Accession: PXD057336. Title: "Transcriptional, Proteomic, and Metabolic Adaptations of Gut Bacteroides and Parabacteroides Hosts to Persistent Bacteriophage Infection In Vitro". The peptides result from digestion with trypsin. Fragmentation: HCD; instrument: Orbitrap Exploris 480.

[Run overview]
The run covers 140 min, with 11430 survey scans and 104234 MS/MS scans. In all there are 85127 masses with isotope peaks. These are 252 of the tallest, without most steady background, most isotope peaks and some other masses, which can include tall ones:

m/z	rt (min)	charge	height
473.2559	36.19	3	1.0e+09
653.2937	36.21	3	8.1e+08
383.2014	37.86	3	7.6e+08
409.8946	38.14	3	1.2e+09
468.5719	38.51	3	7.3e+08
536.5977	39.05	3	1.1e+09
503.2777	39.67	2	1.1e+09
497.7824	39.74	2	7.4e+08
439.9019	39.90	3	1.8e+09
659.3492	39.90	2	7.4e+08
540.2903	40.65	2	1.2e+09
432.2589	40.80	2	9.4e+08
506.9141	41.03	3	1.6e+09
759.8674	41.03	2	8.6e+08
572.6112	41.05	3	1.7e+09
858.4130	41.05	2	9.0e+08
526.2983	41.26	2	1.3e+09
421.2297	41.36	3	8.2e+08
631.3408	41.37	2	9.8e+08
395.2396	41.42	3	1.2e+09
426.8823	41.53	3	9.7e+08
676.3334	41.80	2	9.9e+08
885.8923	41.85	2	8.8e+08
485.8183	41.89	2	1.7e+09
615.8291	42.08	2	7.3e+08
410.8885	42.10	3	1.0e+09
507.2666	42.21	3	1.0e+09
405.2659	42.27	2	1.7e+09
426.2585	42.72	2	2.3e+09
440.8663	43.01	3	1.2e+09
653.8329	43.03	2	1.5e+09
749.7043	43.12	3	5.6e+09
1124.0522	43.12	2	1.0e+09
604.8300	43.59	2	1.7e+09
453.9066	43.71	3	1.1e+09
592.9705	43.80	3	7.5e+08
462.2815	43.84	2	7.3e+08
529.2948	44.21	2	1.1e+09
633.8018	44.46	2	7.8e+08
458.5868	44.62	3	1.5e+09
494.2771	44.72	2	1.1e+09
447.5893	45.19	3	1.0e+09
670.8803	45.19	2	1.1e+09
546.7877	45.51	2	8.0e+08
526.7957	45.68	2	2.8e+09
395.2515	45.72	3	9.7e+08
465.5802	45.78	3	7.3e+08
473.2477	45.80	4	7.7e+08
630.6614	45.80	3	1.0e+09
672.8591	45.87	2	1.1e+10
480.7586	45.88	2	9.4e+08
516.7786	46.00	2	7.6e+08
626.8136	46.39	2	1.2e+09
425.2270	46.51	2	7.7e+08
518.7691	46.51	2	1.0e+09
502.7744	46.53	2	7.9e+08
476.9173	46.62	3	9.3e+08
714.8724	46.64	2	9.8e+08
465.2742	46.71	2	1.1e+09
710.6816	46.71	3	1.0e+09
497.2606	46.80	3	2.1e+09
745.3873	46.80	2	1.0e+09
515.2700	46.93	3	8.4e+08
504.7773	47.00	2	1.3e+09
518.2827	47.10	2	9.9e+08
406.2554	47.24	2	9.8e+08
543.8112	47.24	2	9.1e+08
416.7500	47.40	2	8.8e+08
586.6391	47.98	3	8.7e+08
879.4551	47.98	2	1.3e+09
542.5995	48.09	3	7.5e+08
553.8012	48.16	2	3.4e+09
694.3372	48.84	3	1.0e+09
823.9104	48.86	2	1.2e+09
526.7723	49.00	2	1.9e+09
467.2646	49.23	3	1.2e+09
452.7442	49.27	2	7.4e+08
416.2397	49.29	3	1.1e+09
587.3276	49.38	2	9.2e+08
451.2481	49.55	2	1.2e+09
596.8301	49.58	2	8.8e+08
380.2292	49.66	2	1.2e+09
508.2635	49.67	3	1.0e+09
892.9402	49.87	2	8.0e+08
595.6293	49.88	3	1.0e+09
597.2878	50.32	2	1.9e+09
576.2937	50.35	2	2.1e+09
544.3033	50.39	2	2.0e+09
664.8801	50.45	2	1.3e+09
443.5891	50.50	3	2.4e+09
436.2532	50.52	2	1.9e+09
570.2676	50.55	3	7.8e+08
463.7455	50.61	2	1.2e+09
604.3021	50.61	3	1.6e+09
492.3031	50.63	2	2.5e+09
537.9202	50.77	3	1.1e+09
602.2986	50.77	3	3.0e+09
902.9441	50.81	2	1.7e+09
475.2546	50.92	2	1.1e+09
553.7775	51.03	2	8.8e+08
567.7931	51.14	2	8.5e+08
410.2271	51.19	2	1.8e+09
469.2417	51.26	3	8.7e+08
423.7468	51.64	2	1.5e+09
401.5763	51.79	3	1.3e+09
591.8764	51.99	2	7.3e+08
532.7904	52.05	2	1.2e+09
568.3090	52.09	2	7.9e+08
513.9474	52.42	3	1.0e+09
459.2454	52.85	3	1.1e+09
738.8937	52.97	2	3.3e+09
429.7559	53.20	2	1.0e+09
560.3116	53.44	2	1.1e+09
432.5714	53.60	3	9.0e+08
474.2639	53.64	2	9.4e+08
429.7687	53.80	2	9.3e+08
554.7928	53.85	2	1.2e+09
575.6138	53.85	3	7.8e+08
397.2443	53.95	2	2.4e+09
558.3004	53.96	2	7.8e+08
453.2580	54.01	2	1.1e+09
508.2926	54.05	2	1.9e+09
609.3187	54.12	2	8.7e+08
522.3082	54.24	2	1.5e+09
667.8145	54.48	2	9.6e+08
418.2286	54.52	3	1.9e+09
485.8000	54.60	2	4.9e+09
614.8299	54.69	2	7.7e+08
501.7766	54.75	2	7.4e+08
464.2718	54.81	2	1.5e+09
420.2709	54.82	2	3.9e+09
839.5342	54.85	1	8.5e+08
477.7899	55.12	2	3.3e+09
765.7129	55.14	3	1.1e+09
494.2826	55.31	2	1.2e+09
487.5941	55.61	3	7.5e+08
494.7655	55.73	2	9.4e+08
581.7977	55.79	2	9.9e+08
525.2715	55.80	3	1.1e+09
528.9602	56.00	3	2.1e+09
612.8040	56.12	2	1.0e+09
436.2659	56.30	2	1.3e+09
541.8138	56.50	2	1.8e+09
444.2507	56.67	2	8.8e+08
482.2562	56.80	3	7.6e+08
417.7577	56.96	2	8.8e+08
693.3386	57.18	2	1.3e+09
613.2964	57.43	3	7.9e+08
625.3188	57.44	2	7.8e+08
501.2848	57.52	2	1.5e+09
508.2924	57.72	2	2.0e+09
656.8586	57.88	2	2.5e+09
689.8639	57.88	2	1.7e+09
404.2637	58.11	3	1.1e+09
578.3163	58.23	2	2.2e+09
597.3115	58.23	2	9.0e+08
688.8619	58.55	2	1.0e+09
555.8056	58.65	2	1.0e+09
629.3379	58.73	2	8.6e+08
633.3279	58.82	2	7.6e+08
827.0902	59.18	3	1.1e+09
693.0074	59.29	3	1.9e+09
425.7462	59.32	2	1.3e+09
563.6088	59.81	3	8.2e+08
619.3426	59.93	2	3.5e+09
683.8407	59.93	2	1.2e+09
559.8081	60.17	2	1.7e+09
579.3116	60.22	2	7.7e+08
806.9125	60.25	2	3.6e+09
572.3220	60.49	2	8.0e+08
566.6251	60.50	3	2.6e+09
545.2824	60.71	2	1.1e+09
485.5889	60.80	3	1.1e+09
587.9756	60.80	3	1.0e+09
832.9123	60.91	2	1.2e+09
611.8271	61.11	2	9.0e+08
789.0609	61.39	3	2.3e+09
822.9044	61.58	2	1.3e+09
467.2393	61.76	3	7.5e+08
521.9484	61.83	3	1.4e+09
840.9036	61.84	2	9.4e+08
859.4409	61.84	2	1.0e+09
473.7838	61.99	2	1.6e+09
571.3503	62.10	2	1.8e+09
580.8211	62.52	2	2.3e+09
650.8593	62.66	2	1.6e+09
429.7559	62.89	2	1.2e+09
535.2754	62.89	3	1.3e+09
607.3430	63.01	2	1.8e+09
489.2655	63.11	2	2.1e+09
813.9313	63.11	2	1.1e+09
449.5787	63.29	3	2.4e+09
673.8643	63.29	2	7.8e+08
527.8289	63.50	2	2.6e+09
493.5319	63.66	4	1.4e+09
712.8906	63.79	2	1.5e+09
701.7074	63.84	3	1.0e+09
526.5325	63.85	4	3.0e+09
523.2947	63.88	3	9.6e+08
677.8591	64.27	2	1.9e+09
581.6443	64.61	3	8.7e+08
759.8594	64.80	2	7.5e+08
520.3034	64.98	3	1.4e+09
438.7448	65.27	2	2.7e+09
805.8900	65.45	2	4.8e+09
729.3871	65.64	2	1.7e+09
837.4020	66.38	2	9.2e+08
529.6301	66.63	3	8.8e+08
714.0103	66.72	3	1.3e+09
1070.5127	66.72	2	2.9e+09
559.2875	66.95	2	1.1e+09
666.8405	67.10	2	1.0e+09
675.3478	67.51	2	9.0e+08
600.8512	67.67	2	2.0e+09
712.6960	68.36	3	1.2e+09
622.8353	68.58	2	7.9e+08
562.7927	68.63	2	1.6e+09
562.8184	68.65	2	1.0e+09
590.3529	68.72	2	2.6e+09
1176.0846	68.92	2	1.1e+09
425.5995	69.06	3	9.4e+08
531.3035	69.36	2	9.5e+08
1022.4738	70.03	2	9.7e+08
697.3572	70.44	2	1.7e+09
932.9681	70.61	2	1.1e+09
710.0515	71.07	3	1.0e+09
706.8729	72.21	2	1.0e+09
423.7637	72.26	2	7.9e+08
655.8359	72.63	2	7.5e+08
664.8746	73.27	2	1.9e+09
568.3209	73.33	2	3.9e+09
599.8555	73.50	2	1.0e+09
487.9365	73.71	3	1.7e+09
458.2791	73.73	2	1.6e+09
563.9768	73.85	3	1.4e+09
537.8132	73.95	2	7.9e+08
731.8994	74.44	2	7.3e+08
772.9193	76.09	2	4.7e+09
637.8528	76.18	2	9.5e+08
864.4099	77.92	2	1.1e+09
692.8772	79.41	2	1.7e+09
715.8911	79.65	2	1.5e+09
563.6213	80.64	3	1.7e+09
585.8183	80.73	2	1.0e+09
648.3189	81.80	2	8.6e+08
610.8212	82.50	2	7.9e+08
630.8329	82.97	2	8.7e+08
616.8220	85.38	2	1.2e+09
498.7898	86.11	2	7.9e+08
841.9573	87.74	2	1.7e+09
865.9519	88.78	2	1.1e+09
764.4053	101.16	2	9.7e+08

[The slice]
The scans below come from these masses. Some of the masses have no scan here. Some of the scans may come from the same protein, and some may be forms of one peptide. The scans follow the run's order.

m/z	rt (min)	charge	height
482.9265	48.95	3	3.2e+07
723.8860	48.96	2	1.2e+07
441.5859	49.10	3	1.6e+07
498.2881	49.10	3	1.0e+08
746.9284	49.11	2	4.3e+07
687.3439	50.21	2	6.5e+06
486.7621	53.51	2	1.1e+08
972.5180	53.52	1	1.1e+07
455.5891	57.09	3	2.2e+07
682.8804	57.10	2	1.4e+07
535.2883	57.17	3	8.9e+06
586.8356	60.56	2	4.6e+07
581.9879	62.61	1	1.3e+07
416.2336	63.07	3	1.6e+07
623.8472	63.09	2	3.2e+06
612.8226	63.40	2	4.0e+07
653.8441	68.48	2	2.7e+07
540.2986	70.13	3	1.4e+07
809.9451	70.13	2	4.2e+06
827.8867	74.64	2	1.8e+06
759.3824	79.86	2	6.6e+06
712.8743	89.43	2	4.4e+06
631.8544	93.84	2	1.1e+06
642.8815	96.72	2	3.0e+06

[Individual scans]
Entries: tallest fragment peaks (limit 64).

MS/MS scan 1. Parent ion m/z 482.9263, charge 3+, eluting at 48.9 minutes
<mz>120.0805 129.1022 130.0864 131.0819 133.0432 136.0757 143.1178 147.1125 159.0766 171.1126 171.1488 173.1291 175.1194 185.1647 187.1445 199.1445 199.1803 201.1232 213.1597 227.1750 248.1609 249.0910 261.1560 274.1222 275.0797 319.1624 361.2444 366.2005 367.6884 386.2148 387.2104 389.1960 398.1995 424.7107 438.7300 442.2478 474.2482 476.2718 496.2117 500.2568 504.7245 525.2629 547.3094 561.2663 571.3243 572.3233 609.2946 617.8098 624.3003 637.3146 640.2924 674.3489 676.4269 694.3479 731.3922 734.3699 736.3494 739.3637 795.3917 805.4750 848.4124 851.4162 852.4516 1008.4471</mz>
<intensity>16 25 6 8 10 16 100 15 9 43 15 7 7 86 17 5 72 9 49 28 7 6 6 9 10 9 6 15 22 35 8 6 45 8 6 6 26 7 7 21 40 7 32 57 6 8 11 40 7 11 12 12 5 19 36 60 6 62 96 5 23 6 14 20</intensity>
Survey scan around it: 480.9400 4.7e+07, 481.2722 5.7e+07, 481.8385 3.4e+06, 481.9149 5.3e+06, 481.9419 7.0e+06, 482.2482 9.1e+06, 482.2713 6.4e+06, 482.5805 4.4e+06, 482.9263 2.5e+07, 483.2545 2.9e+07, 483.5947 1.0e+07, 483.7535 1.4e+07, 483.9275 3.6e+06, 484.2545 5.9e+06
Plausible peptides:
* VLILC[Carbamidomethyl]NPHNPGGR (prob. 0.99)
Identified fragments: 133.04 imm. C(cam) | 175.12 y1 | 185.16 a2 | 213.16 b2 | 319.16 y6(2+) | 367.69 y7(2+) | 386.21 y4 | 424.71 y8(2+) | 496.21 y9-NH3(2+) | 500.26 y5 | 504.72 y9(2+) | 561.27 y10(2+) | 609.29 y11-NH3(2+) | 617.81 y11(2+) | 637.31 y6 | 674.35 y12(2+) | 734.37 y7 | 848.41 y8 | 1008.45 y9
Probable second peptide in the scan: AVTM[Oxidation]ADITK, charge 2, m/z 483.25; its peaks: 147.11 y1 | 171.11 b2 | 248.16 y2 | 361.24 y3 | 476.27 y4 | 547.31 y5 | 694.35 y6 | 795.39 y7

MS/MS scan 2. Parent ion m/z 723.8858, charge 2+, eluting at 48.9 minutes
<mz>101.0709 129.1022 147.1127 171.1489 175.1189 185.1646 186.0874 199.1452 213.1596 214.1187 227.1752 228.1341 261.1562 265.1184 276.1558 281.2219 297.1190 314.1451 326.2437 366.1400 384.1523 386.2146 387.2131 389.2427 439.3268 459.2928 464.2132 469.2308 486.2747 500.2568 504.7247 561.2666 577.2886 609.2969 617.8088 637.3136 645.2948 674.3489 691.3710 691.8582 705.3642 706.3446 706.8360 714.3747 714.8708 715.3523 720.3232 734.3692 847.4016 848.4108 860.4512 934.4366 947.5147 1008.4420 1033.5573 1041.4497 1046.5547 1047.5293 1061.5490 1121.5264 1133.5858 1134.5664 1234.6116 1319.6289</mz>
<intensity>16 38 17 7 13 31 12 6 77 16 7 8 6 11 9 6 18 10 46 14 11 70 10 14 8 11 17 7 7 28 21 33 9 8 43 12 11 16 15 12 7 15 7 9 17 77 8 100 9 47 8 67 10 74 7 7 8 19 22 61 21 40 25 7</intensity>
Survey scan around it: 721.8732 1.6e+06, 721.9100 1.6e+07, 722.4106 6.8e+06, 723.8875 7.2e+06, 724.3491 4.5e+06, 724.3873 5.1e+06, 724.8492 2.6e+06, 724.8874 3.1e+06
Same neutral mass as scan 1, at another charge and at about the same time. The peaks in common include that scan's y6, y7, y8, y9, y9(2+), y10(2+), y11(2+) and y12(2+).
Plausible peptides:
* VLILC[Carbamidomethyl]NPHNPGGR (prob. 0.99)
Identified fragments: 175.12 y1 | 185.16 a2 | 213.16 b2 | 227.18 internal-LI | 326.24 b3 | 386.21 y4 | 439.33 b4 | 500.26 y5 | 504.72 y9(2+) | 561.27 y10(2+) | 609.30 y11-NH3(2+) | 617.81 y11(2+) | 637.31 y6 | 674.35 y12(2+) | 734.37 y7 | 848.41 y8 | 947.51 b8 | 1008.44 y9 | 1033.56 a9 | 1061.55 b9 | 1121.53 y10 | 1234.61 y11
Probable second peptide in the scan: QGQSISDEDVIEK, charge 2, m/z 724.35; its peaks: 147.11 y1 | 186.09 b2 | 276.16 y2 | 314.15 b3 | 847.40 y7 | 934.44 y8 | 1319.63 y12

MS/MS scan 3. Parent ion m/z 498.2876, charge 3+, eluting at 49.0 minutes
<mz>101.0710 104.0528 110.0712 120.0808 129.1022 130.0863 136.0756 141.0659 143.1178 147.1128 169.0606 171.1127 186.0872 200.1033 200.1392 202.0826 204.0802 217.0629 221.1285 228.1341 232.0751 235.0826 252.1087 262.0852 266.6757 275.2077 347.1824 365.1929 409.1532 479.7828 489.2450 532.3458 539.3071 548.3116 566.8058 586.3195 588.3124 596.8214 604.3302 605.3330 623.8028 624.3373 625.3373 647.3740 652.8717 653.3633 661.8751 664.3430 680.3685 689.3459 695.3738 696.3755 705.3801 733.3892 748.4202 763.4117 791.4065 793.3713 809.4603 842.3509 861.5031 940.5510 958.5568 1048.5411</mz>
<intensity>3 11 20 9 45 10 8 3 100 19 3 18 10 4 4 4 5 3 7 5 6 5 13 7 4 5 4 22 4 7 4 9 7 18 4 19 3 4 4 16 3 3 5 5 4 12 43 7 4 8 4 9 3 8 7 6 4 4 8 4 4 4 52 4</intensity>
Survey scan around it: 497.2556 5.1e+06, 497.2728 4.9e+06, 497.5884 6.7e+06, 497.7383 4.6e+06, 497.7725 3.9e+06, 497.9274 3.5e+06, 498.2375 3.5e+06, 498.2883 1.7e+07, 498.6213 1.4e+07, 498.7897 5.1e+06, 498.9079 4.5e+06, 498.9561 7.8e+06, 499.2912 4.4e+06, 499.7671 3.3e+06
Plausible peptides:
* GLLNHPLTDSGLKK (prob. 0.99)
Identified fragments: 110.07 imm. H | 129.10 y1-H2O | 130.09 y1-NH3 | 143.12 a2 | 147.11 y1 | 171.11 b2 | 200.14 internal-LN-CO | 228.13 internal-LN | 252.11 internal-NH | 266.68 y5(2+) | 275.21 y2 | 365.19 internal-LNH | 479.78 y9(2+) | 532.35 y5 | 539.31 y10-H2O(2+) | 548.31 y10(2+) | 596.82 y11-NH3(2+) | 605.33 y11(2+) | 647.37 y6 | 652.87 y12-H2O(2+) | 653.36 y12-NH3(2+) | 661.88 y12(2+) | 748.42 y7 | 861.50 y8 | 940.55 y9-H2O | 958.56 y9 | 1048.54 b10

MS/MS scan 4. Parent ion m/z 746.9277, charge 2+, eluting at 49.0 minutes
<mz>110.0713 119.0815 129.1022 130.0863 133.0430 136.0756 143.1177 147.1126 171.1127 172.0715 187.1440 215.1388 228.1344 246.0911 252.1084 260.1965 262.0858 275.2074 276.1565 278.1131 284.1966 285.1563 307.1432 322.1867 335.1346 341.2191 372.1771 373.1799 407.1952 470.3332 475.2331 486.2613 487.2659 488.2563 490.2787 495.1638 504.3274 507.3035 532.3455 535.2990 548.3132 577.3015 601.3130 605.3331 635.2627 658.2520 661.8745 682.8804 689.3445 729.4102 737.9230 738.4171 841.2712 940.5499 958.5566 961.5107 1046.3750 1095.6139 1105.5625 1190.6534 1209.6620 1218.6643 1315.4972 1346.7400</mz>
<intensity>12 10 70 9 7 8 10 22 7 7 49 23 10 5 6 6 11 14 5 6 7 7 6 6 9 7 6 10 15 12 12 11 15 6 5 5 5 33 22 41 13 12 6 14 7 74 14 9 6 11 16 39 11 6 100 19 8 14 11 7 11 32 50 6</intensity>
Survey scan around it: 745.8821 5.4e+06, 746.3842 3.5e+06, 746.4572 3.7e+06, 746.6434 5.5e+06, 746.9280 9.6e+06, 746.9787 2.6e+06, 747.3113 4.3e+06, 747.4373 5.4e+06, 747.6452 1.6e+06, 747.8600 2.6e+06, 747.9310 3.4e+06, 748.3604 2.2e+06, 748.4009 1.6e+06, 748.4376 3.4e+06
The same neutral mass as scan 3, at another charge and at about the same time. The peaks in common include scan 3's b2, y1, y2, y5, y9, y10(2+), y11(2+) and y12(2+).
Plausible peptides:
* GLLNHPLTDSGLKK (prob. 0.99)
Identified fragments: 110.07 imm. H | 129.10 y1-H2O | 130.09 y1-NH3 | 143.12 a2 | 147.11 y1 | 171.11 b2 | 187.14 internal-LT-CO | 215.14 internal-LT | 228.13 internal-LN | 252.11 internal-NH | 275.21 y2 | 284.20 b3 | 341.22 internal-LLN | 507.30 a5 | 532.35 y5 | 535.30 b5 | 548.31 y10(2+) | 601.31 b12-NH3(2+) | 605.33 y11(2+) | 661.87 y12(2+) | 737.92 precursor-H2O(2+) | 738.42 precursor-NH3(2+) | 940.55 y9-H2O | 958.56 y9 | 961.51 b9 | 1095.61 y10 | 1105.56 b11 | 1209.66 y11 | 1346.74 b13

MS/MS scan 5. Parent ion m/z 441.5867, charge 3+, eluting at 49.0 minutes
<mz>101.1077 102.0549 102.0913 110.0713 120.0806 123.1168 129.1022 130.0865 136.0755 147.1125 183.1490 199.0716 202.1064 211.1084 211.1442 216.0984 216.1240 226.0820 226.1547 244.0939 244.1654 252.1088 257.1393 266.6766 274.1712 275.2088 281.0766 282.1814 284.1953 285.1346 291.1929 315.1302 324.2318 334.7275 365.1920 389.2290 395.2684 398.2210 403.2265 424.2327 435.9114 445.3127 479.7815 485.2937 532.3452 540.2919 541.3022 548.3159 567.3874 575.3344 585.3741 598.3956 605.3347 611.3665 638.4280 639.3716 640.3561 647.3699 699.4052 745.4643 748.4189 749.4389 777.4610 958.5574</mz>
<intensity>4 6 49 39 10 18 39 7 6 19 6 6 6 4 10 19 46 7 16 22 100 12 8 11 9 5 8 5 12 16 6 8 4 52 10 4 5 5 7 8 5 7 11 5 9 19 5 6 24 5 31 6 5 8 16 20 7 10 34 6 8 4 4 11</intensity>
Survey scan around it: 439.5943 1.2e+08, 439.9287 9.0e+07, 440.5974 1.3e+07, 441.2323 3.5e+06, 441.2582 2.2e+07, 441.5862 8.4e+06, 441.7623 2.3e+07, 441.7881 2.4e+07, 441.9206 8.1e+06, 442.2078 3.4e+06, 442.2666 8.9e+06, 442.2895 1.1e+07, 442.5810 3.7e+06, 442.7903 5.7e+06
Compared with scan 4, the neutral mass is about 170.10 Da lighter. The two peak together, so the shorter may have broken off the longer in the ion source. Shared peaks include scan 4's y1, y2, y5, y9, y10(2+) and y11(2+). Shifted by that mass: that scan's b5 to 365.19 (b3 here).
Plausible peptides:
* LNHPLTDSGLKK (prob. 0.99)
Identified fragments: 101.11 imm. K | 110.07 imm. H | 129.10 y1-H2O | 130.09 y1-NH3 | 147.11 y1 | 211.11 b2-NH3 | 266.68 y5(2+) | 275.21 y2 | 365.19 b3 | 435.91 precursor-NH3(3+) | 445.31 y4 | 479.78 y9(2+) | 532.35 y5 | 548.32 y10(2+) | 575.33 b5 | 605.33 y11(2+) | 647.37 y6 | 748.42 y7 | 958.56 y9

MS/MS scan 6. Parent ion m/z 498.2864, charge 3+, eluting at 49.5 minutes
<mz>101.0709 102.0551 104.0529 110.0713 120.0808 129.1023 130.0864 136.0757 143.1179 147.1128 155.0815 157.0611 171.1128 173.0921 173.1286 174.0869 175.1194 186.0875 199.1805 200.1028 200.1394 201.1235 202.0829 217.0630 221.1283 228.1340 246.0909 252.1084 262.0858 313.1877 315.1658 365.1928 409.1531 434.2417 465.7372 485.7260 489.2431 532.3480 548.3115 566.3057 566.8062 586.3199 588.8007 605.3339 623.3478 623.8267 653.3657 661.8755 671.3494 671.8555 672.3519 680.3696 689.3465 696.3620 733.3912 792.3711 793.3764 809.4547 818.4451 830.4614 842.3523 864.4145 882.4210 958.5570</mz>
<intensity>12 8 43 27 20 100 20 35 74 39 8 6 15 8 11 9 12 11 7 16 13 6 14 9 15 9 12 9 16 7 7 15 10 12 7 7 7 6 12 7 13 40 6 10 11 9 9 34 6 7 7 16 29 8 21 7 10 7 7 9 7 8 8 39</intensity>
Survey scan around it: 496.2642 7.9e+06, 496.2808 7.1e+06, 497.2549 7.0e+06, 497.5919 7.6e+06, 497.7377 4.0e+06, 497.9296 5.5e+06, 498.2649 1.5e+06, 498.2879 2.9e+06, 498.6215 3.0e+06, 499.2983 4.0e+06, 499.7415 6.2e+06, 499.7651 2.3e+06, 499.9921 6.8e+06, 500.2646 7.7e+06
The same neutral mass as scan 4, at another charge. Recurring here: scan 4's b2, y1, y5, y9, y10(2+), y11(2+) and y12(2+).
Plausible peptides:
* GLLNHPLTDSGLKK (prob. 0.90)
Identified fragments: 110.07 imm. H | 129.10 y1-H2O | 130.09 y1-NH3 | 143.12 a2 | 147.11 y1 | 171.11 b2 | 365.19 internal-LNH | 532.35 y5 | 548.31 y10(2+) | 605.33 y11(2+) | 653.37 y12-NH3(2+) | 661.88 y12(2+) | 958.56 y9

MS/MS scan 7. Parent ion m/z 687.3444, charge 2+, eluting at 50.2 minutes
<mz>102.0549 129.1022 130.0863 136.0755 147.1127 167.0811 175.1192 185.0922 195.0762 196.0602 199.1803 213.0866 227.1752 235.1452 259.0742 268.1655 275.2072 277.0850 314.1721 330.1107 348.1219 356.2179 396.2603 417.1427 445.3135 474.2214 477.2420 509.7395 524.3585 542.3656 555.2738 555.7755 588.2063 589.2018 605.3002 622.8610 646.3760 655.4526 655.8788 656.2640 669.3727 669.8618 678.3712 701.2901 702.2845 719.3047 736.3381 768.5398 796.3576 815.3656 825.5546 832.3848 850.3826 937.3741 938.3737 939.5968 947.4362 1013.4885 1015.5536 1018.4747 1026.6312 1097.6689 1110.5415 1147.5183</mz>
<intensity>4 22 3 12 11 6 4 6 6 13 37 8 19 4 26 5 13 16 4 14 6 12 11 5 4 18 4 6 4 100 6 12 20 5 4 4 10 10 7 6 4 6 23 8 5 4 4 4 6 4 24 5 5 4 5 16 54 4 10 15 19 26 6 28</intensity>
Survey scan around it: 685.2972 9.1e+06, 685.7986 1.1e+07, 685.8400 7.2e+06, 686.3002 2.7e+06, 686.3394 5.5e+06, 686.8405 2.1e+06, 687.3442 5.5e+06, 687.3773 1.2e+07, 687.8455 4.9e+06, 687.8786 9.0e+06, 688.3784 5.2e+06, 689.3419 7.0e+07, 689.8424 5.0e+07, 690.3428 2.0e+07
Plausible peptides:
* LIEAPNMQSNTR (prob. 0.99)
Identified fragments: 102.05 imm. E | 175.12 y1 | 199.18 a2 | 227.18 b2 | 314.17 internal-IEA | 356.22 b3 | 474.22 y8(2+) | 477.24 y4 | 509.74 y9(2+) | 605.30 y5 | 736.34 y6 | 850.38 y7 | 947.44 y8 | 1018.47 y9 | 1147.52 y10
Probable second peptide in the scan: EM[Oxidation]ASNGLIPGIKK, charge 2, m/z 687.38; its peaks: 147.11 y1 | 275.21 y2 | 277.09 b2 | 348.12 b3 | 445.31 y4 | 542.37 y5 | 655.45 y6 | 719.30 b7 | 825.55 y8 | 832.38 b8 | 939.60 y9 | 1026.63 y10 | 1097.67 y11

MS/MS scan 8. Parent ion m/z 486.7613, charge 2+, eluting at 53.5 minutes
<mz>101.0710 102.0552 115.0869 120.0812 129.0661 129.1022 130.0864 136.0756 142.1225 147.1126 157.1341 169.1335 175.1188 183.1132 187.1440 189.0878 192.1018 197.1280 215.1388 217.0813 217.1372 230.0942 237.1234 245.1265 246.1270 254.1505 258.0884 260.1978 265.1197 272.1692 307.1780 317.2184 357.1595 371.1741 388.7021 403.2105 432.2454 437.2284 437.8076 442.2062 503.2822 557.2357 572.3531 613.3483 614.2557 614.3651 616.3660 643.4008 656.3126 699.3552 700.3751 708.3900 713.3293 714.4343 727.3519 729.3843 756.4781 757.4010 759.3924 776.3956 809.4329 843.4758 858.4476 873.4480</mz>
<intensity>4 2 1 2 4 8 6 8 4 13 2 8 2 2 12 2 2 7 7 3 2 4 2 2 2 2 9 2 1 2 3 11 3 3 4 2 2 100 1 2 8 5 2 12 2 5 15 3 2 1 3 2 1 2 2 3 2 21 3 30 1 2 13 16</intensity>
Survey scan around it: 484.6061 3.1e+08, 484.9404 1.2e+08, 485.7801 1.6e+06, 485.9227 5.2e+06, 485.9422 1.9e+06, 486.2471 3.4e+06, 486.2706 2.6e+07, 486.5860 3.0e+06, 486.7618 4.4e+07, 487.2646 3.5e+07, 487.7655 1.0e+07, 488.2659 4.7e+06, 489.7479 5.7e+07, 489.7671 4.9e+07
Plausible peptides:
* VPC[Carbamidomethyl]IADGIK (prob. 0.99)
Identified fragments: 129.10 y1-H2O | 130.09 y1-NH3 | 147.11 y1 | 169.13 a2 | 197.13 b2 | 230.09 internal-PC[Carbamidomethyl]-CO | 258.09 internal-PC[Carbamidomethyl] | 260.20 y2 | 317.22 y3 | 357.16 b3 | 371.17 internal-PC[Carbamidomethyl]I | 388.70 y7(2+) | 432.25 y4 | 437.23 y8(2+) | 503.28 y5 | 557.24 internal-PC[Carbamidomethyl]IAD | 614.26 internal-PC[Carbamidomethyl]IADG | 616.37 y6 | 656.31 b6 | 713.33 b7 | 776.40 y7 | 873.45 y8

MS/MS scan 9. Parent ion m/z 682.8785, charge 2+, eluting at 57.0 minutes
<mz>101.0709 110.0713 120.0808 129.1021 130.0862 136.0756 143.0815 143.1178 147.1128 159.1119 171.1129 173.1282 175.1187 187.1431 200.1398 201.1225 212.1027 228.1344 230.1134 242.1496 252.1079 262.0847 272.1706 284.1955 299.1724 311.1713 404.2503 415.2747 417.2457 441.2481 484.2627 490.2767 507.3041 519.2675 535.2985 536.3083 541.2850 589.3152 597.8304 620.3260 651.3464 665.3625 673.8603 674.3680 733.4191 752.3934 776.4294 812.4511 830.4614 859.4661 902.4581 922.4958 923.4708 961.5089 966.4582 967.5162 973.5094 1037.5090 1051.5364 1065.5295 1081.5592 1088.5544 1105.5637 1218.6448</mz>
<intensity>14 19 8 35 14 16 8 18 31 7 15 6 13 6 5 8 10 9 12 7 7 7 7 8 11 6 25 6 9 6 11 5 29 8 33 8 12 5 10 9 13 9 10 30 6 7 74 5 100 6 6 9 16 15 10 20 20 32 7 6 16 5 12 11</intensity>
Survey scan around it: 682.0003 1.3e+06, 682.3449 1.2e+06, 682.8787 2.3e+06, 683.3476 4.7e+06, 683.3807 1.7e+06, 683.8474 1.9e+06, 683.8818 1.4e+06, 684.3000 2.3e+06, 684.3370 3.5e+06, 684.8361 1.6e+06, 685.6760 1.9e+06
Relative to scan 6, the neutral mass is about 128.09 Da lighter. Shared peaks include scan 6's b2 and y1. Shifted by that mass, divided by the ion's charge: scan 6's y5 to 404.25 (y4 here), y9 to 830.46 (y8 here), y10(2+) to 484.26 (y9(2+) here), y11(2+) to 541.29 (y10(2+) here), y12(2+) to 597.83 (y11(2+) here).
Plausible peptides:
* GLLNHPLTDSGLK (prob. 0.99)
Identified fragments: 110.07 imm. H | 129.10 y1-H2O | 130.09 y1-NH3 | 143.12 a2 | 147.11 y1 | 171.11 b2 | 200.14 internal-LN-CO | 228.13 internal-LN | 252.11 internal-NH | 284.20 b3 | 404.25 y4 | 484.26 y9(2+) | 507.30 a5 | 535.30 b5 | 541.29 y10(2+) | 589.32 y11-NH3(2+) | 597.83 y11(2+) | 620.33 y6 | 674.37 precursor-NH3(2+) | 812.45 y8-H2O | 830.46 y8 | 961.51 b9 | 967.52 y9 | 1081.56 y10 | 1105.56 b11 | 1218.64 b12
Probable second peptide in the scan: AASVNM[Oxidation]PYVIER, charge 2, m/z 683.34; its peaks: 143.08 b2 | 175.12 y1 | 230.11 b3 | 417.25 y3 | 776.43 y6 | 923.47 y7 | 1037.51 y8

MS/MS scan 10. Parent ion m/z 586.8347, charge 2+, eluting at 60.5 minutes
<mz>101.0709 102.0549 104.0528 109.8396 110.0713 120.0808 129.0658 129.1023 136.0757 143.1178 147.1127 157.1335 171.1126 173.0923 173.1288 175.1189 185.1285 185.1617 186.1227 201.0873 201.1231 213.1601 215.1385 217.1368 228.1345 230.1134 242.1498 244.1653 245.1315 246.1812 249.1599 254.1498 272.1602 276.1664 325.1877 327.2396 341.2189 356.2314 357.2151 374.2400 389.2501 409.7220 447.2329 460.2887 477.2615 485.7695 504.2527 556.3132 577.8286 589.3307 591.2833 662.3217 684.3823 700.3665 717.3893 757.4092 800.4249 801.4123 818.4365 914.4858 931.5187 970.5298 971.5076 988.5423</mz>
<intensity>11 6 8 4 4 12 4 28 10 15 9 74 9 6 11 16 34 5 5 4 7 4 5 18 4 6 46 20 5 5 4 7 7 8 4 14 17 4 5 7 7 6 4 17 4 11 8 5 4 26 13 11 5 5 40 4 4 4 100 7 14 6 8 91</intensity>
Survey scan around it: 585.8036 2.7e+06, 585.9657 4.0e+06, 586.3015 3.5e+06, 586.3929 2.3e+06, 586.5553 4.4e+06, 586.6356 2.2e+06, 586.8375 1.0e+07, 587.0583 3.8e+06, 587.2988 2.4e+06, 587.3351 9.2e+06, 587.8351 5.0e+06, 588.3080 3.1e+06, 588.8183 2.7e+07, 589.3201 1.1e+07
Plausible peptides:
* ALGLTQEALTR (prob. 0.99)
Identified fragments: 101.07 imm. Q | 102.05 imm. E | 143.12 internal-LG-CO | 157.13 a2 | 171.11 internal-LG | 173.09 internal-EA-CO | 175.12 y1 | 185.13 b2 | 201.09 internal-EA | 215.14 internal-LT | 230.11 internal-TQ | 242.15 b3 | 254.15 internal-GLT-H2O | 272.16 internal-GLT | 276.17 y2 | 389.25 y3 | 409.72 y7(2+) | 460.29 y4 | 485.77 y9-H2O(2+) | 577.83 precursor-H2O(2+) | 589.33 y5 | 700.37 y6-NH3 | 717.39 y6 | 800.42 y7-H2O | 801.41 y7-NH3 | 818.44 y7 | 914.49 y8-NH3 | 931.52 y8 | 970.53 y9-H2O | 971.51 y9-NH3 | 988.54 y9
Probable second peptide in the scan: MLAGKPYFSVASGGGTGR, charge 3, m/z 585.97; its peaks: 245.13 b2 | 447.23 y5 | 504.25 y6 | 591.28 y7 | 662.32 y8

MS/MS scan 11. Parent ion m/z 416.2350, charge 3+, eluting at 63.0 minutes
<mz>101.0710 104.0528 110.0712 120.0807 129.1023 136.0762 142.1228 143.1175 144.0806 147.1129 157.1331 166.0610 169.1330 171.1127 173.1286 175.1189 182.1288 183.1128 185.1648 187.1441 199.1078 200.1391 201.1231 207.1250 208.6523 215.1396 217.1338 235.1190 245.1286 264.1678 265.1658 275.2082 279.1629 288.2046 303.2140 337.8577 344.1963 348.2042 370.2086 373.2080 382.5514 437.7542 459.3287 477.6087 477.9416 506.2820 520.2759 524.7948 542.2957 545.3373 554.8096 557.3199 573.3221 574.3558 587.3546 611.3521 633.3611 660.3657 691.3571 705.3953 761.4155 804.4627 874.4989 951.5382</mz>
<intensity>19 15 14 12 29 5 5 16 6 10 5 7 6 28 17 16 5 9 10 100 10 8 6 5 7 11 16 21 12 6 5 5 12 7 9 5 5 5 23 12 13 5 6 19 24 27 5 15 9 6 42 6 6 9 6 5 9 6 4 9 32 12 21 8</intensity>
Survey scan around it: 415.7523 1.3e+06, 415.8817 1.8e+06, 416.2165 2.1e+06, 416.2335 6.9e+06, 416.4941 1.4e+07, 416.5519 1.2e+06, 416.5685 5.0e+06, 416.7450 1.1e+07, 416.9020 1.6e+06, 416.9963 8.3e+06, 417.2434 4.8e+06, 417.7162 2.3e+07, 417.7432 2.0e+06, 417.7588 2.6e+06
Plausible peptides:
* TPPFVMDALKK (prob. 0.99)
Identified fragments: 104.05 imm. M | 120.08 imm. F | 129.10 y1-H2O | 147.11 y1 | 171.11 a2 | 199.11 b2 | 275.21 y2 | 344.20 y6-H2O(2+) | 382.55 y10(3+) | 459.33 y4 | 524.79 y9(2+) | 542.30 b5 | 573.32 y10(2+) | 574.36 y5 | 705.40 y6 | 804.46 y7 | 951.54 y8
Probable second peptide in the scan: TIQVIPHITDEIKR, charge 4, m/z 416.49; its peaks: 175.12 y1 | 215.14 b2 | 303.21 y2 | 545.34 y4 | 660.37 y5 | 761.42 y6 | 874.50 y7

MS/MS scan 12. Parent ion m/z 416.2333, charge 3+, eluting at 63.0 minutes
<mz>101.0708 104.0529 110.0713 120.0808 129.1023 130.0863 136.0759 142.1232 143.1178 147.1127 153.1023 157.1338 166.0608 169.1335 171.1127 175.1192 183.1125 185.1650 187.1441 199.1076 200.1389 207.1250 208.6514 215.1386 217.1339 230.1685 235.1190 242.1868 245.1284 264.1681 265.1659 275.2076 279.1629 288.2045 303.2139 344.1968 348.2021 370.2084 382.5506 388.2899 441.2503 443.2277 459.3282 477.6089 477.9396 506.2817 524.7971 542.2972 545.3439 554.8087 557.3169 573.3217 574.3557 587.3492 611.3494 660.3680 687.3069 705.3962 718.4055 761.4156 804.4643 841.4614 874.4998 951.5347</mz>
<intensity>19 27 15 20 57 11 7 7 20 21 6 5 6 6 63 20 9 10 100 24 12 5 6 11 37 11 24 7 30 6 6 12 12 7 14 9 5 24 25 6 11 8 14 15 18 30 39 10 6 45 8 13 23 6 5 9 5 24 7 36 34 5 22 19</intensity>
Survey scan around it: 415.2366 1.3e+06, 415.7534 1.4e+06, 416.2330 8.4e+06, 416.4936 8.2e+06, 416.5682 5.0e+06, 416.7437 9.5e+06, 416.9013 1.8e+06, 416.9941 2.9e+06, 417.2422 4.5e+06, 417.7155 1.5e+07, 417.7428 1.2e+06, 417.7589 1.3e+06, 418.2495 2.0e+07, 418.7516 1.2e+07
The same precursor as scan 11 and at about the same time. The peaks in common include scan 11's y4, y5, y6, y7, y8, y9(2+), y10(2+) and y10(3+).
Plausible peptides:
* TPPFVMDALKK (prob. 0.99)
Identified fragments: 104.05 imm. M | 120.08 imm. F | 129.10 y1-H2O | 130.09 y1-NH3 | 147.11 y1 | 171.11 a2 | 199.11 b2 | 230.17 y4(2+) | 275.21 y2 | 344.20 y6-H2O(2+) | 382.55 y10(3+) | 388.29 y3 | 441.25 internal-PPFV | 443.23 b4 | 459.33 y4 | 524.80 y9(2+) | 542.30 b5 | 573.32 y10(2+) | 574.36 y5 | 705.40 y6 | 804.46 y7 | 951.53 y8
Probable second peptide in the scan: TIQVIPHITDEIKR, charge 4, m/z 416.49; its peaks: 175.12 y1 | 215.14 b2 | 303.21 y2 | 545.34 y4 | 660.37 y5 | 761.42 y6 | 874.50 y7

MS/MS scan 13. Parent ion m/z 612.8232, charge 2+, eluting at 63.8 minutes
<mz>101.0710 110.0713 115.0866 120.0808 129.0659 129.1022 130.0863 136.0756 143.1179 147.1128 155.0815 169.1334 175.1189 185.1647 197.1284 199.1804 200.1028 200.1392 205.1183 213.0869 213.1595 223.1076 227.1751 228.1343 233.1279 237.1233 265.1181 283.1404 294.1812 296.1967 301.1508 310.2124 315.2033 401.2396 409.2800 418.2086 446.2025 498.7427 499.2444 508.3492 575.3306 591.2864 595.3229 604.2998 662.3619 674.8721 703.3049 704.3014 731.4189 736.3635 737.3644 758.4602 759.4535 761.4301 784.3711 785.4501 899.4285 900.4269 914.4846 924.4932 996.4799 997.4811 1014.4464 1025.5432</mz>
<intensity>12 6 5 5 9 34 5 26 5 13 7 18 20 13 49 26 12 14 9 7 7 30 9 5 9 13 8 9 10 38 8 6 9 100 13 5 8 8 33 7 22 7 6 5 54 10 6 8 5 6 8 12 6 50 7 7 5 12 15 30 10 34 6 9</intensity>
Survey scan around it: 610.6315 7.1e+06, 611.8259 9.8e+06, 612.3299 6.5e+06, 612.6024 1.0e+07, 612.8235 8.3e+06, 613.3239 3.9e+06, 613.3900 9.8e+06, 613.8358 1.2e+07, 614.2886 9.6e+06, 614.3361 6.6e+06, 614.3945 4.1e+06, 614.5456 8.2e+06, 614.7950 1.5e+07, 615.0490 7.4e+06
Plausible peptides:
* AGATYVSPFVGR (prob. 0.99)
Identified fragments: 101.07 a2 | 120.08 imm. F | 129.07 b2 | 136.08 imm. Y | 175.12 y1 | 200.10 b3 | 283.14 b4-H2O | 301.15 b4 | 446.20 b5-H2O | 575.33 y5 | 662.36 y6 | 761.43 y7 | 924.49 y8 | 1025.54 y9

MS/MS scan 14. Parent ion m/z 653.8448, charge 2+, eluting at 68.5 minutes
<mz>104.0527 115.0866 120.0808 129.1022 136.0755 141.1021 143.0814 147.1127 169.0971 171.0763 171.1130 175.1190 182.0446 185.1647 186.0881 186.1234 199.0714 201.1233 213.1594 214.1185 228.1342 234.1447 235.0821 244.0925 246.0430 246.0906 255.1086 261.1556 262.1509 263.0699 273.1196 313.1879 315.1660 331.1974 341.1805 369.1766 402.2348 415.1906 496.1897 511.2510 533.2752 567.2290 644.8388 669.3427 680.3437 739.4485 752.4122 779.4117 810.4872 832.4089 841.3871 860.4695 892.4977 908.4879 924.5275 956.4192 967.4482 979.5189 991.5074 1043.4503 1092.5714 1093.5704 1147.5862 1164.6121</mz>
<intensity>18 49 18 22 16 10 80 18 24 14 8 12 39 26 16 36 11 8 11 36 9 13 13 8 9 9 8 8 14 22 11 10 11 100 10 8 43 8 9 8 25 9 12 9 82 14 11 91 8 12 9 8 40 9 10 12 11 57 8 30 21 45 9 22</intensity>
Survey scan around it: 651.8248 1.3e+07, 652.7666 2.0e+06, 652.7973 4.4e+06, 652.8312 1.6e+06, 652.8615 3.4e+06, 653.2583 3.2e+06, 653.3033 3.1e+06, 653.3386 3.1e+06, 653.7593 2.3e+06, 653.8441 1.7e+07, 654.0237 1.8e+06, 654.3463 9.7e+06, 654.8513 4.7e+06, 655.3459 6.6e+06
Plausible peptides:
* AAANSLVFMAPSK (prob. 0.99)
Identified fragments: 104.05 imm. M | 115.09 a2 | 120.08 imm. F | 129.10 y1-H2O | 141.10 internal-AP-CO | 143.08 b2 | 147.11 y1 | 169.10 internal-AP | 185.16 internal-LV-CO | 186.09 internal-AN | 186.12 a3 | 201.12 internal-SL | 213.16 internal-LV | 214.12 b3 | 234.14 y2 | 255.11 internal-ANS-H2O | 273.12 internal-ANS | 313.19 y3-H2O | 315.17 internal-NSL | 331.20 y3 | 402.23 y4 | 415.19 b5 | 511.25 b6-NH3 | 533.28 y5 | 644.84 precursor-H2O(2+) | 680.34 y6 | 779.41 y7 | 892.50 y8 | 979.52 y9 | 1093.57 y10 | 1147.59 y11-NH3 | 1164.61 y11

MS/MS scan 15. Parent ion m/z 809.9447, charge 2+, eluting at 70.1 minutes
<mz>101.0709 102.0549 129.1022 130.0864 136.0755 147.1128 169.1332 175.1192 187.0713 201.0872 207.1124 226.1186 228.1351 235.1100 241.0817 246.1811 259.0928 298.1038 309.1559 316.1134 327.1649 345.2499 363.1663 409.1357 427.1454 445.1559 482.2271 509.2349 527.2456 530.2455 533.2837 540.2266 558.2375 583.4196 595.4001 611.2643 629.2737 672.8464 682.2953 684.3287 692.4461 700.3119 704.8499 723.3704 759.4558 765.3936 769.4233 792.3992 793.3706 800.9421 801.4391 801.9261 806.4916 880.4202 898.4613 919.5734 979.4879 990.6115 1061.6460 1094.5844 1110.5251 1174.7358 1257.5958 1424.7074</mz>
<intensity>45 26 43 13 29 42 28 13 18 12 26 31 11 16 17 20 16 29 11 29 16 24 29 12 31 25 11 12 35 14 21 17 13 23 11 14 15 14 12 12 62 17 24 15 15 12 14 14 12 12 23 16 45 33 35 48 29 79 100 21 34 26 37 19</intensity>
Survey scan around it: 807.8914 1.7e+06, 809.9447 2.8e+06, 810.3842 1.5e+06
Plausible peptides:
* EGEELAALNPHIVVK (prob. 0.99)
Identified fragments: 102.05 a1 | 129.10 y1-H2O | 130.09 y1-NH3 | 147.11 y1 | 187.07 b2 | 228.14 internal-LN | 241.08 internal-EE-H2O | 246.18 y2 | 259.09 internal-EE | 298.10 b3-H2O | 316.11 b3 | 345.25 y3 | 427.15 b4-H2O | 445.16 b4 | 530.25 a5 | 540.23 b5-H2O | 558.24 b5 | 611.26 b6-H2O | 629.27 b6 | 692.45 y6 | 700.31 b7 | 800.94 precursor-H2O(2+) | 801.44 precursor-H2O(2+) isotope | 806.49 y7 | 919.57 y8 | 990.61 y9 | 1061.65 y10 | 1174.74 y11

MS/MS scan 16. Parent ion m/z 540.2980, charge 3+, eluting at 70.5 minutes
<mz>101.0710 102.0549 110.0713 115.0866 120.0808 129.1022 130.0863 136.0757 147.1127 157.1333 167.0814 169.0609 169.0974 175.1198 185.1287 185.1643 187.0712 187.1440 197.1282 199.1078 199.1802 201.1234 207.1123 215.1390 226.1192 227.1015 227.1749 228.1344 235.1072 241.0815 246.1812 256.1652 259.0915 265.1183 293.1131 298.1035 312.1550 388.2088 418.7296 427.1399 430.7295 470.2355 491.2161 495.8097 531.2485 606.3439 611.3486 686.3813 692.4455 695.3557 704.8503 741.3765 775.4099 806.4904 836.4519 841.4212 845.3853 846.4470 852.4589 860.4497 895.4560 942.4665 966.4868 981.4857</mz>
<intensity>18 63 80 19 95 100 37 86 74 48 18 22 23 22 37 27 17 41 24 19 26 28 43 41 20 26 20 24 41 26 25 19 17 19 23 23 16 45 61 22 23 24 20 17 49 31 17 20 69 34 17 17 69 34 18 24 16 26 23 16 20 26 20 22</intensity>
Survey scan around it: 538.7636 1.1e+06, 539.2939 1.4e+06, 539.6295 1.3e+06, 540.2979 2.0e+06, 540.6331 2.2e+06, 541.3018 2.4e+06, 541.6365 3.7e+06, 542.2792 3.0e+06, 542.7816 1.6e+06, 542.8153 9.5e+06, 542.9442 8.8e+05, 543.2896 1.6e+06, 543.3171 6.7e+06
The same neutral mass as scan 15, at another charge and at about the same time. The peaks in common include scan 15's b2, y1, y2, y6 and y7.
Plausible peptides:
* EGEELAALNPHIVVK (prob. 0.90)
Identified fragments: 102.05 a1 | 110.07 imm. H | 129.10 y1-H2O | 130.09 y1-NH3 | 147.11 y1 | 169.06 b2-H2O | 187.07 b2 | 246.18 y2 | 256.17 internal-LAA | 298.10 b3-H2O | 495.81 y9(2+) | 692.45 y6 | 806.49 y7

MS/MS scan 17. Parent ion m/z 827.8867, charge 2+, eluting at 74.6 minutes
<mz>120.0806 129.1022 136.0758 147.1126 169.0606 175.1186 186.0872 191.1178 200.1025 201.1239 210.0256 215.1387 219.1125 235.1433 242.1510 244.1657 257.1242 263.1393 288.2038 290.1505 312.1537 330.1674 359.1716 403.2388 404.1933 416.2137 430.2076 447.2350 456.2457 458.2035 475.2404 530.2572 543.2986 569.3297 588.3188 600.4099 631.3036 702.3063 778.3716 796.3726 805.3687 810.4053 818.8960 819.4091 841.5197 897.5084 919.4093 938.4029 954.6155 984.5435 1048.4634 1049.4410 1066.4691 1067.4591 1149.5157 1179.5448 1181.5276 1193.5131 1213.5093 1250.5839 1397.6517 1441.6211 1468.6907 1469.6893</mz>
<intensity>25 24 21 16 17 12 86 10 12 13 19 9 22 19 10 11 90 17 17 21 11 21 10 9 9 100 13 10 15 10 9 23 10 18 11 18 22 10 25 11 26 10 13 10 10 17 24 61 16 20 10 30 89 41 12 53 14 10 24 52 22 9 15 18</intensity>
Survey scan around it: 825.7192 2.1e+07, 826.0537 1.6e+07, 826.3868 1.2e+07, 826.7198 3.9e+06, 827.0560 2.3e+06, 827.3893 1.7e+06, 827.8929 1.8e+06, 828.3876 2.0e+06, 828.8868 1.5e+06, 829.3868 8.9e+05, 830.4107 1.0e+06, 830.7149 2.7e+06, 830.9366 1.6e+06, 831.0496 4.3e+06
Plausible peptides:
* GQAFALQC[Carbamidomethyl]FTNPGDK selected as M+1 (prob. 0.99)
Identified fragments: 120.08 imm. F | 129.10 y1-H2O | 147.11 y1 | 169.06 b2-NH3 | 186.09 b2 | 191.12 internal-AF-CO | 200.10 internal-QA | 219.11 internal-AF | 242.15 internal-LQ | 257.12 b3 | 290.15 internal-AFA | 404.19 b4 | 416.21 y4 | 458.20 b5-NH3 | 530.26 y5 | 588.32 b6 | 631.30 y6 | 778.37 y7 | 938.40 y8 | 1049.44 y9-NH3 | 1066.47 y9 | 1179.54 y10 | 1250.58 y11 | 1397.65 y12 | 1468.69 y13 | 1469.69 y13 isotope

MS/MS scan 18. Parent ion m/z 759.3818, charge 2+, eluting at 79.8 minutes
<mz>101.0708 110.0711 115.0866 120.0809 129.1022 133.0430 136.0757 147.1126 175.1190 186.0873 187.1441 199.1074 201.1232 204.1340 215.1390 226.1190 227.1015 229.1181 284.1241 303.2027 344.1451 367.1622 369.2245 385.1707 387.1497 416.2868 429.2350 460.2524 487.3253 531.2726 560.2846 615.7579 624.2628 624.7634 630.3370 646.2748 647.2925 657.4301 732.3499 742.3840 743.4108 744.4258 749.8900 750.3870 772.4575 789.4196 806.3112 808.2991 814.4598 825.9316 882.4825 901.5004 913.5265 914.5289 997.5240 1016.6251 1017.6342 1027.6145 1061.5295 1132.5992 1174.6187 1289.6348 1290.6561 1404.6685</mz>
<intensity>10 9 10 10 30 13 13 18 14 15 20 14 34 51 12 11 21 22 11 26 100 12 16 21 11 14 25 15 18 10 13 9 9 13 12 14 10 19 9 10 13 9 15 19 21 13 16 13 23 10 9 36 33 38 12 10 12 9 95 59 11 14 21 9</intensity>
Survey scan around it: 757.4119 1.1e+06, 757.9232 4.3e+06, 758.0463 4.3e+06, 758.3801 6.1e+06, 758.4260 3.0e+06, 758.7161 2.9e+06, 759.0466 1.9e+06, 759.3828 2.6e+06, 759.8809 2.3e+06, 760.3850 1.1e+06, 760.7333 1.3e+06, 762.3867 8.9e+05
Plausible peptides:
* LDDIC[Carbamidomethyl]EDGIALVGK (prob. 0.99)
Identified fragments: 129.10 y1-H2O | 133.04 imm. C(cam) | 147.11 y1 | 201.12 a2 | 204.13 y2 | 229.12 b2 | 303.20 y3 | 344.15 b3 | 416.29 y4 | 487.33 y5 | 531.27 y10(2+) | 657.43 y7 | 772.46 y8 | 901.50 y9 | 1061.53 y10 | 1174.62 y11 | 1289.63 y12 | 1404.67 y13
Probable second peptide in the scan: KC[Carbamidomethyl]EEVC[Carbamidomethyl]PQNTIVALNFPPR, charge 3, m/z 758.05; its peaks: 175.12 y1 | 369.22 y3 | 630.34 y5 | 814.46 y7 | 913.53 y8

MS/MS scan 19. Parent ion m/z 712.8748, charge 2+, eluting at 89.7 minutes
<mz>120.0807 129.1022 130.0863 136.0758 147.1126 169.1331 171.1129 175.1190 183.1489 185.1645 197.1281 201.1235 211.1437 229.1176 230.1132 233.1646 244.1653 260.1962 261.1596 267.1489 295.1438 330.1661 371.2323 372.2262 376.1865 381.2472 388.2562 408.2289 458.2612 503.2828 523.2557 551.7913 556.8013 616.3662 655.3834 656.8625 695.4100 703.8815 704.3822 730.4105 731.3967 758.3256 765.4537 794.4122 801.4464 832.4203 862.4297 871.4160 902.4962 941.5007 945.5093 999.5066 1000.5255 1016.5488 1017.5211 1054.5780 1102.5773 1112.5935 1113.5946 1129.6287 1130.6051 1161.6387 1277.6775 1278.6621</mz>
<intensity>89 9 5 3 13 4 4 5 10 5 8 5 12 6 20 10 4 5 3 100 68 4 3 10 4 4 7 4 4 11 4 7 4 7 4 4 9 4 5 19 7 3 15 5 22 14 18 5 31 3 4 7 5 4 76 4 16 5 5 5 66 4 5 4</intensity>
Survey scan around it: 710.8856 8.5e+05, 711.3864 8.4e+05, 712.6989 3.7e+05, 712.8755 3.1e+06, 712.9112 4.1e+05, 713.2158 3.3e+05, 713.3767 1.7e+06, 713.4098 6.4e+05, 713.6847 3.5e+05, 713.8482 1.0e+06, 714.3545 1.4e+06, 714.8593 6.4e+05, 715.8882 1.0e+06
Plausible peptides:
* FFIDTANLDQIK (prob. 0.99)
Identified fragments: 120.08 imm. F | 129.10 y1-H2O | 130.09 y1-NH3 | 147.11 y1 | 201.12 internal-ID-CO | 229.12 internal-ID | 233.16 internal-FI-CO | 260.20 y2 | 261.16 internal-FI | 267.15 a2 | 295.14 b2 | 330.17 internal-IDT | 371.23 y3-NH3 | 376.19 internal-FID | 388.26 y3 | 408.23 b3 | 503.28 y4 | 523.26 b4 | 556.80 y10-H2O(2+) | 616.37 y5 | 730.41 y6 | 801.45 y7 | 902.50 y8 | 999.51 y9-H2O | 1017.52 y9 | 1112.59 y10-H2O | 1113.59 y10-H2O isotope | 1130.61 y10 | 1277.68 y11

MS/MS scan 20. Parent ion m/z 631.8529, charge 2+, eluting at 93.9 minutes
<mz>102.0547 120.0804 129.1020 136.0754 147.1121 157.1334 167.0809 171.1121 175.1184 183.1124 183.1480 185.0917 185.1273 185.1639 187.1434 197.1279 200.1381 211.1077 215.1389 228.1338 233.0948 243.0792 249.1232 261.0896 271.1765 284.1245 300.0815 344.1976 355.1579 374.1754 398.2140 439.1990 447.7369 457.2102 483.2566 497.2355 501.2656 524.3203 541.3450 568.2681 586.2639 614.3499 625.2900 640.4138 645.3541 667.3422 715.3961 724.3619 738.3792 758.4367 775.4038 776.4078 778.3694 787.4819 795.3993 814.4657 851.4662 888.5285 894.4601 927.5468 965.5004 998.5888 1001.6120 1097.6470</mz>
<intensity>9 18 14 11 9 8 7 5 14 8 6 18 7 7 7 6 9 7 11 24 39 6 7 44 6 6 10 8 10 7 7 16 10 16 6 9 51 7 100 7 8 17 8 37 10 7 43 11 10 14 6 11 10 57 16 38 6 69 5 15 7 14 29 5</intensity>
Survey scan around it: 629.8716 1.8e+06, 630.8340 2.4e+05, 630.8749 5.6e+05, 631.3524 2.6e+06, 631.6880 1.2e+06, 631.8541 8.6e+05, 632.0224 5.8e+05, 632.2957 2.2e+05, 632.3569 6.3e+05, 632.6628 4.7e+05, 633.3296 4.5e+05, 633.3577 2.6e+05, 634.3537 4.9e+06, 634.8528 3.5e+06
Plausible peptides:
* EMLTFVPGIVR selected as M+1 (prob. 0.99)
Identified fragments: 102.05 a1 | 120.08 imm. F | 171.11 internal-GI | 175.12 y1 | 187.14 internal-LT-CO | 197.13 internal-VP | 215.14 internal-LT | 233.09 a2 | 243.08 b2-H2O | 249.12 internal-TF | 261.09 b2 | 271.18 y5(2+) | 344.20 internal-FVP | 374.18 b3 | 457.21 b4-H2O | 524.32 y5-NH3 | 541.35 y5 | 640.41 y6 | 787.48 y7 | 888.53 y8 | 1001.61 y9

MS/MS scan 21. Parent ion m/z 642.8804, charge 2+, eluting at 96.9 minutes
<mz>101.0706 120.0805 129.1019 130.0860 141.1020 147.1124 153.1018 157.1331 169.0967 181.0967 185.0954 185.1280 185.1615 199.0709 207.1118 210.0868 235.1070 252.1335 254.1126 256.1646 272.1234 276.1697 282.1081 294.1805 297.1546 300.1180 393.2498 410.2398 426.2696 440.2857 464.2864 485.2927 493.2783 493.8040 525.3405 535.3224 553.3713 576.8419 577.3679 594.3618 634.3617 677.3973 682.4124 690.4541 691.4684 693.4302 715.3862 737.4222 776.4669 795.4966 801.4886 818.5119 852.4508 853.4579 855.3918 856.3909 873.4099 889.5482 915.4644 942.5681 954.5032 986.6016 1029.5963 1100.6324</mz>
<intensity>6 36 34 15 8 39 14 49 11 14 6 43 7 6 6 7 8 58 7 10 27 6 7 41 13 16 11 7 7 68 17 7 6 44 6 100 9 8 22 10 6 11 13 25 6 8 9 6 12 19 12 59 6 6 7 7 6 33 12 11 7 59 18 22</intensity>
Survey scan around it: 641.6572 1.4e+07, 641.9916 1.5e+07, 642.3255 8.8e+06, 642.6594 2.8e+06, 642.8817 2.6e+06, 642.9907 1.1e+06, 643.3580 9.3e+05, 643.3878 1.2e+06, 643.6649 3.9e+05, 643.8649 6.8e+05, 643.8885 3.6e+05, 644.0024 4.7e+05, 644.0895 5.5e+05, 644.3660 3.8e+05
Plausible peptides:
* ALASFLELPPVK (prob. 0.99)
Identified fragments: 120.08 imm. F | 129.10 y1-H2O | 130.09 y1-NH3 | 147.11 y1 | 157.13 a2 | 185.13 b2 | 256.16 b3 | 294.18 internal-PPV | 440.29 y4 | 553.37 y5 | 634.36 precursor-NH3(2+) | 682.41 y6 | 795.50 y7 | 942.57 y8 | 1029.60 y9 | 1100.63 y10

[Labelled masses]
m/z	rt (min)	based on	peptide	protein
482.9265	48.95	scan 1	VLILC[Carbamidomethyl]NPHNPGGR	cysteine-S-conjugate beta-lyase (A0A415N8M8)
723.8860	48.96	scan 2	VLILC[Carbamidomethyl]NPHNPGGR	cysteine-S-conjugate beta-lyase (A0A415N8M8)
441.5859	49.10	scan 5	LNHPLTDSGLKK	fsa
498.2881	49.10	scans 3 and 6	GLLNHPLTDSGLKK	fsa
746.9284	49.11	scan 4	GLLNHPLTDSGLKK	fsa
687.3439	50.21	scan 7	LIEAPNMQSNTR	Uncharacterized protein (A0A6N2VMR5)
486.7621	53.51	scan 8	VPC[Carbamidomethyl]IADGIK	fsa
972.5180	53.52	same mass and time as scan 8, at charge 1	VPC[Carbamidomethyl]IADGIK	fsa
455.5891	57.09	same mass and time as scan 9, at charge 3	GLLNHPLTDSGLK	fsa
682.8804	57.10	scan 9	GLLNHPLTDSGLK	fsa
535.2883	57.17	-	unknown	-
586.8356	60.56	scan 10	ALGLTQEALTR	cysteine-S-conjugate beta-lyase (A0A415N8M8)
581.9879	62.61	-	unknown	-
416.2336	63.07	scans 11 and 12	TPPFVMDALKK	cysteine-S-conjugate beta-lyase (A0A415N8M8)
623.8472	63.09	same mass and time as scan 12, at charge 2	TPPFVMDALKK	cysteine-S-conjugate beta-lyase (A0A415N8M8)
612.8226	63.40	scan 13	AGATYVSPFVGR	fsa
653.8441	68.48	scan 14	AAANSLVFMAPSK	cysteine-S-conjugate beta-lyase (A0A415N8M8)
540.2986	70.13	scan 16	EGEELAALNPHIVVK	fsa
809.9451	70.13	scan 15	EGEELAALNPHIVVK	fsa
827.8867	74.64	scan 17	GQAFALQC[Carbamidomethyl]FTNPGDK selected as M+1	cysteine-S-conjugate beta-lyase (A0A415N8M8)
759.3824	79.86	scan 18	LDDIC[Carbamidomethyl]EDGIALVGK	fsa
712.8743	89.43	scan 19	FFIDTANLDQIK	fsa
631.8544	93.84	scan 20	EMLTFVPGIVR selected as M+1	cysteine-S-conjugate beta-lyase (A0A415N8M8)
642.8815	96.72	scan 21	ALASFLELPPVK	Uncharacterized protein (A0A6N2VMR5)

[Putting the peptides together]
- Scans 1, 2, 10, 11, 12, 14, 17 and 20: 6 peptides of cysteine-S-conjugate beta-lyase (DWZ95_11325, A0A415N8M8, Bacteroides intestinalis). These scans cover residues 43-53, 88-113, 163-175, 222-234 and 330-340 of its 388 residues.
- Scans 3, 4, 5, 6, 8, 9, 13, 15, 16, 18 and 19: 8 peptides of Probable transaldolase (fsa, A0A414L840, Bacteroides intestinalis). These scans cover residues 3-14, 73-96, 125-150 and 195-208 of its 218 residues.
- Scans 7 and 21: 2 peptides of Uncharacterized protein (BILFYP9_02636, A0A6N2VMR5, Bacteroides intestinalis). These scans cover residues 375-386 and 461-472 of its 635 residues.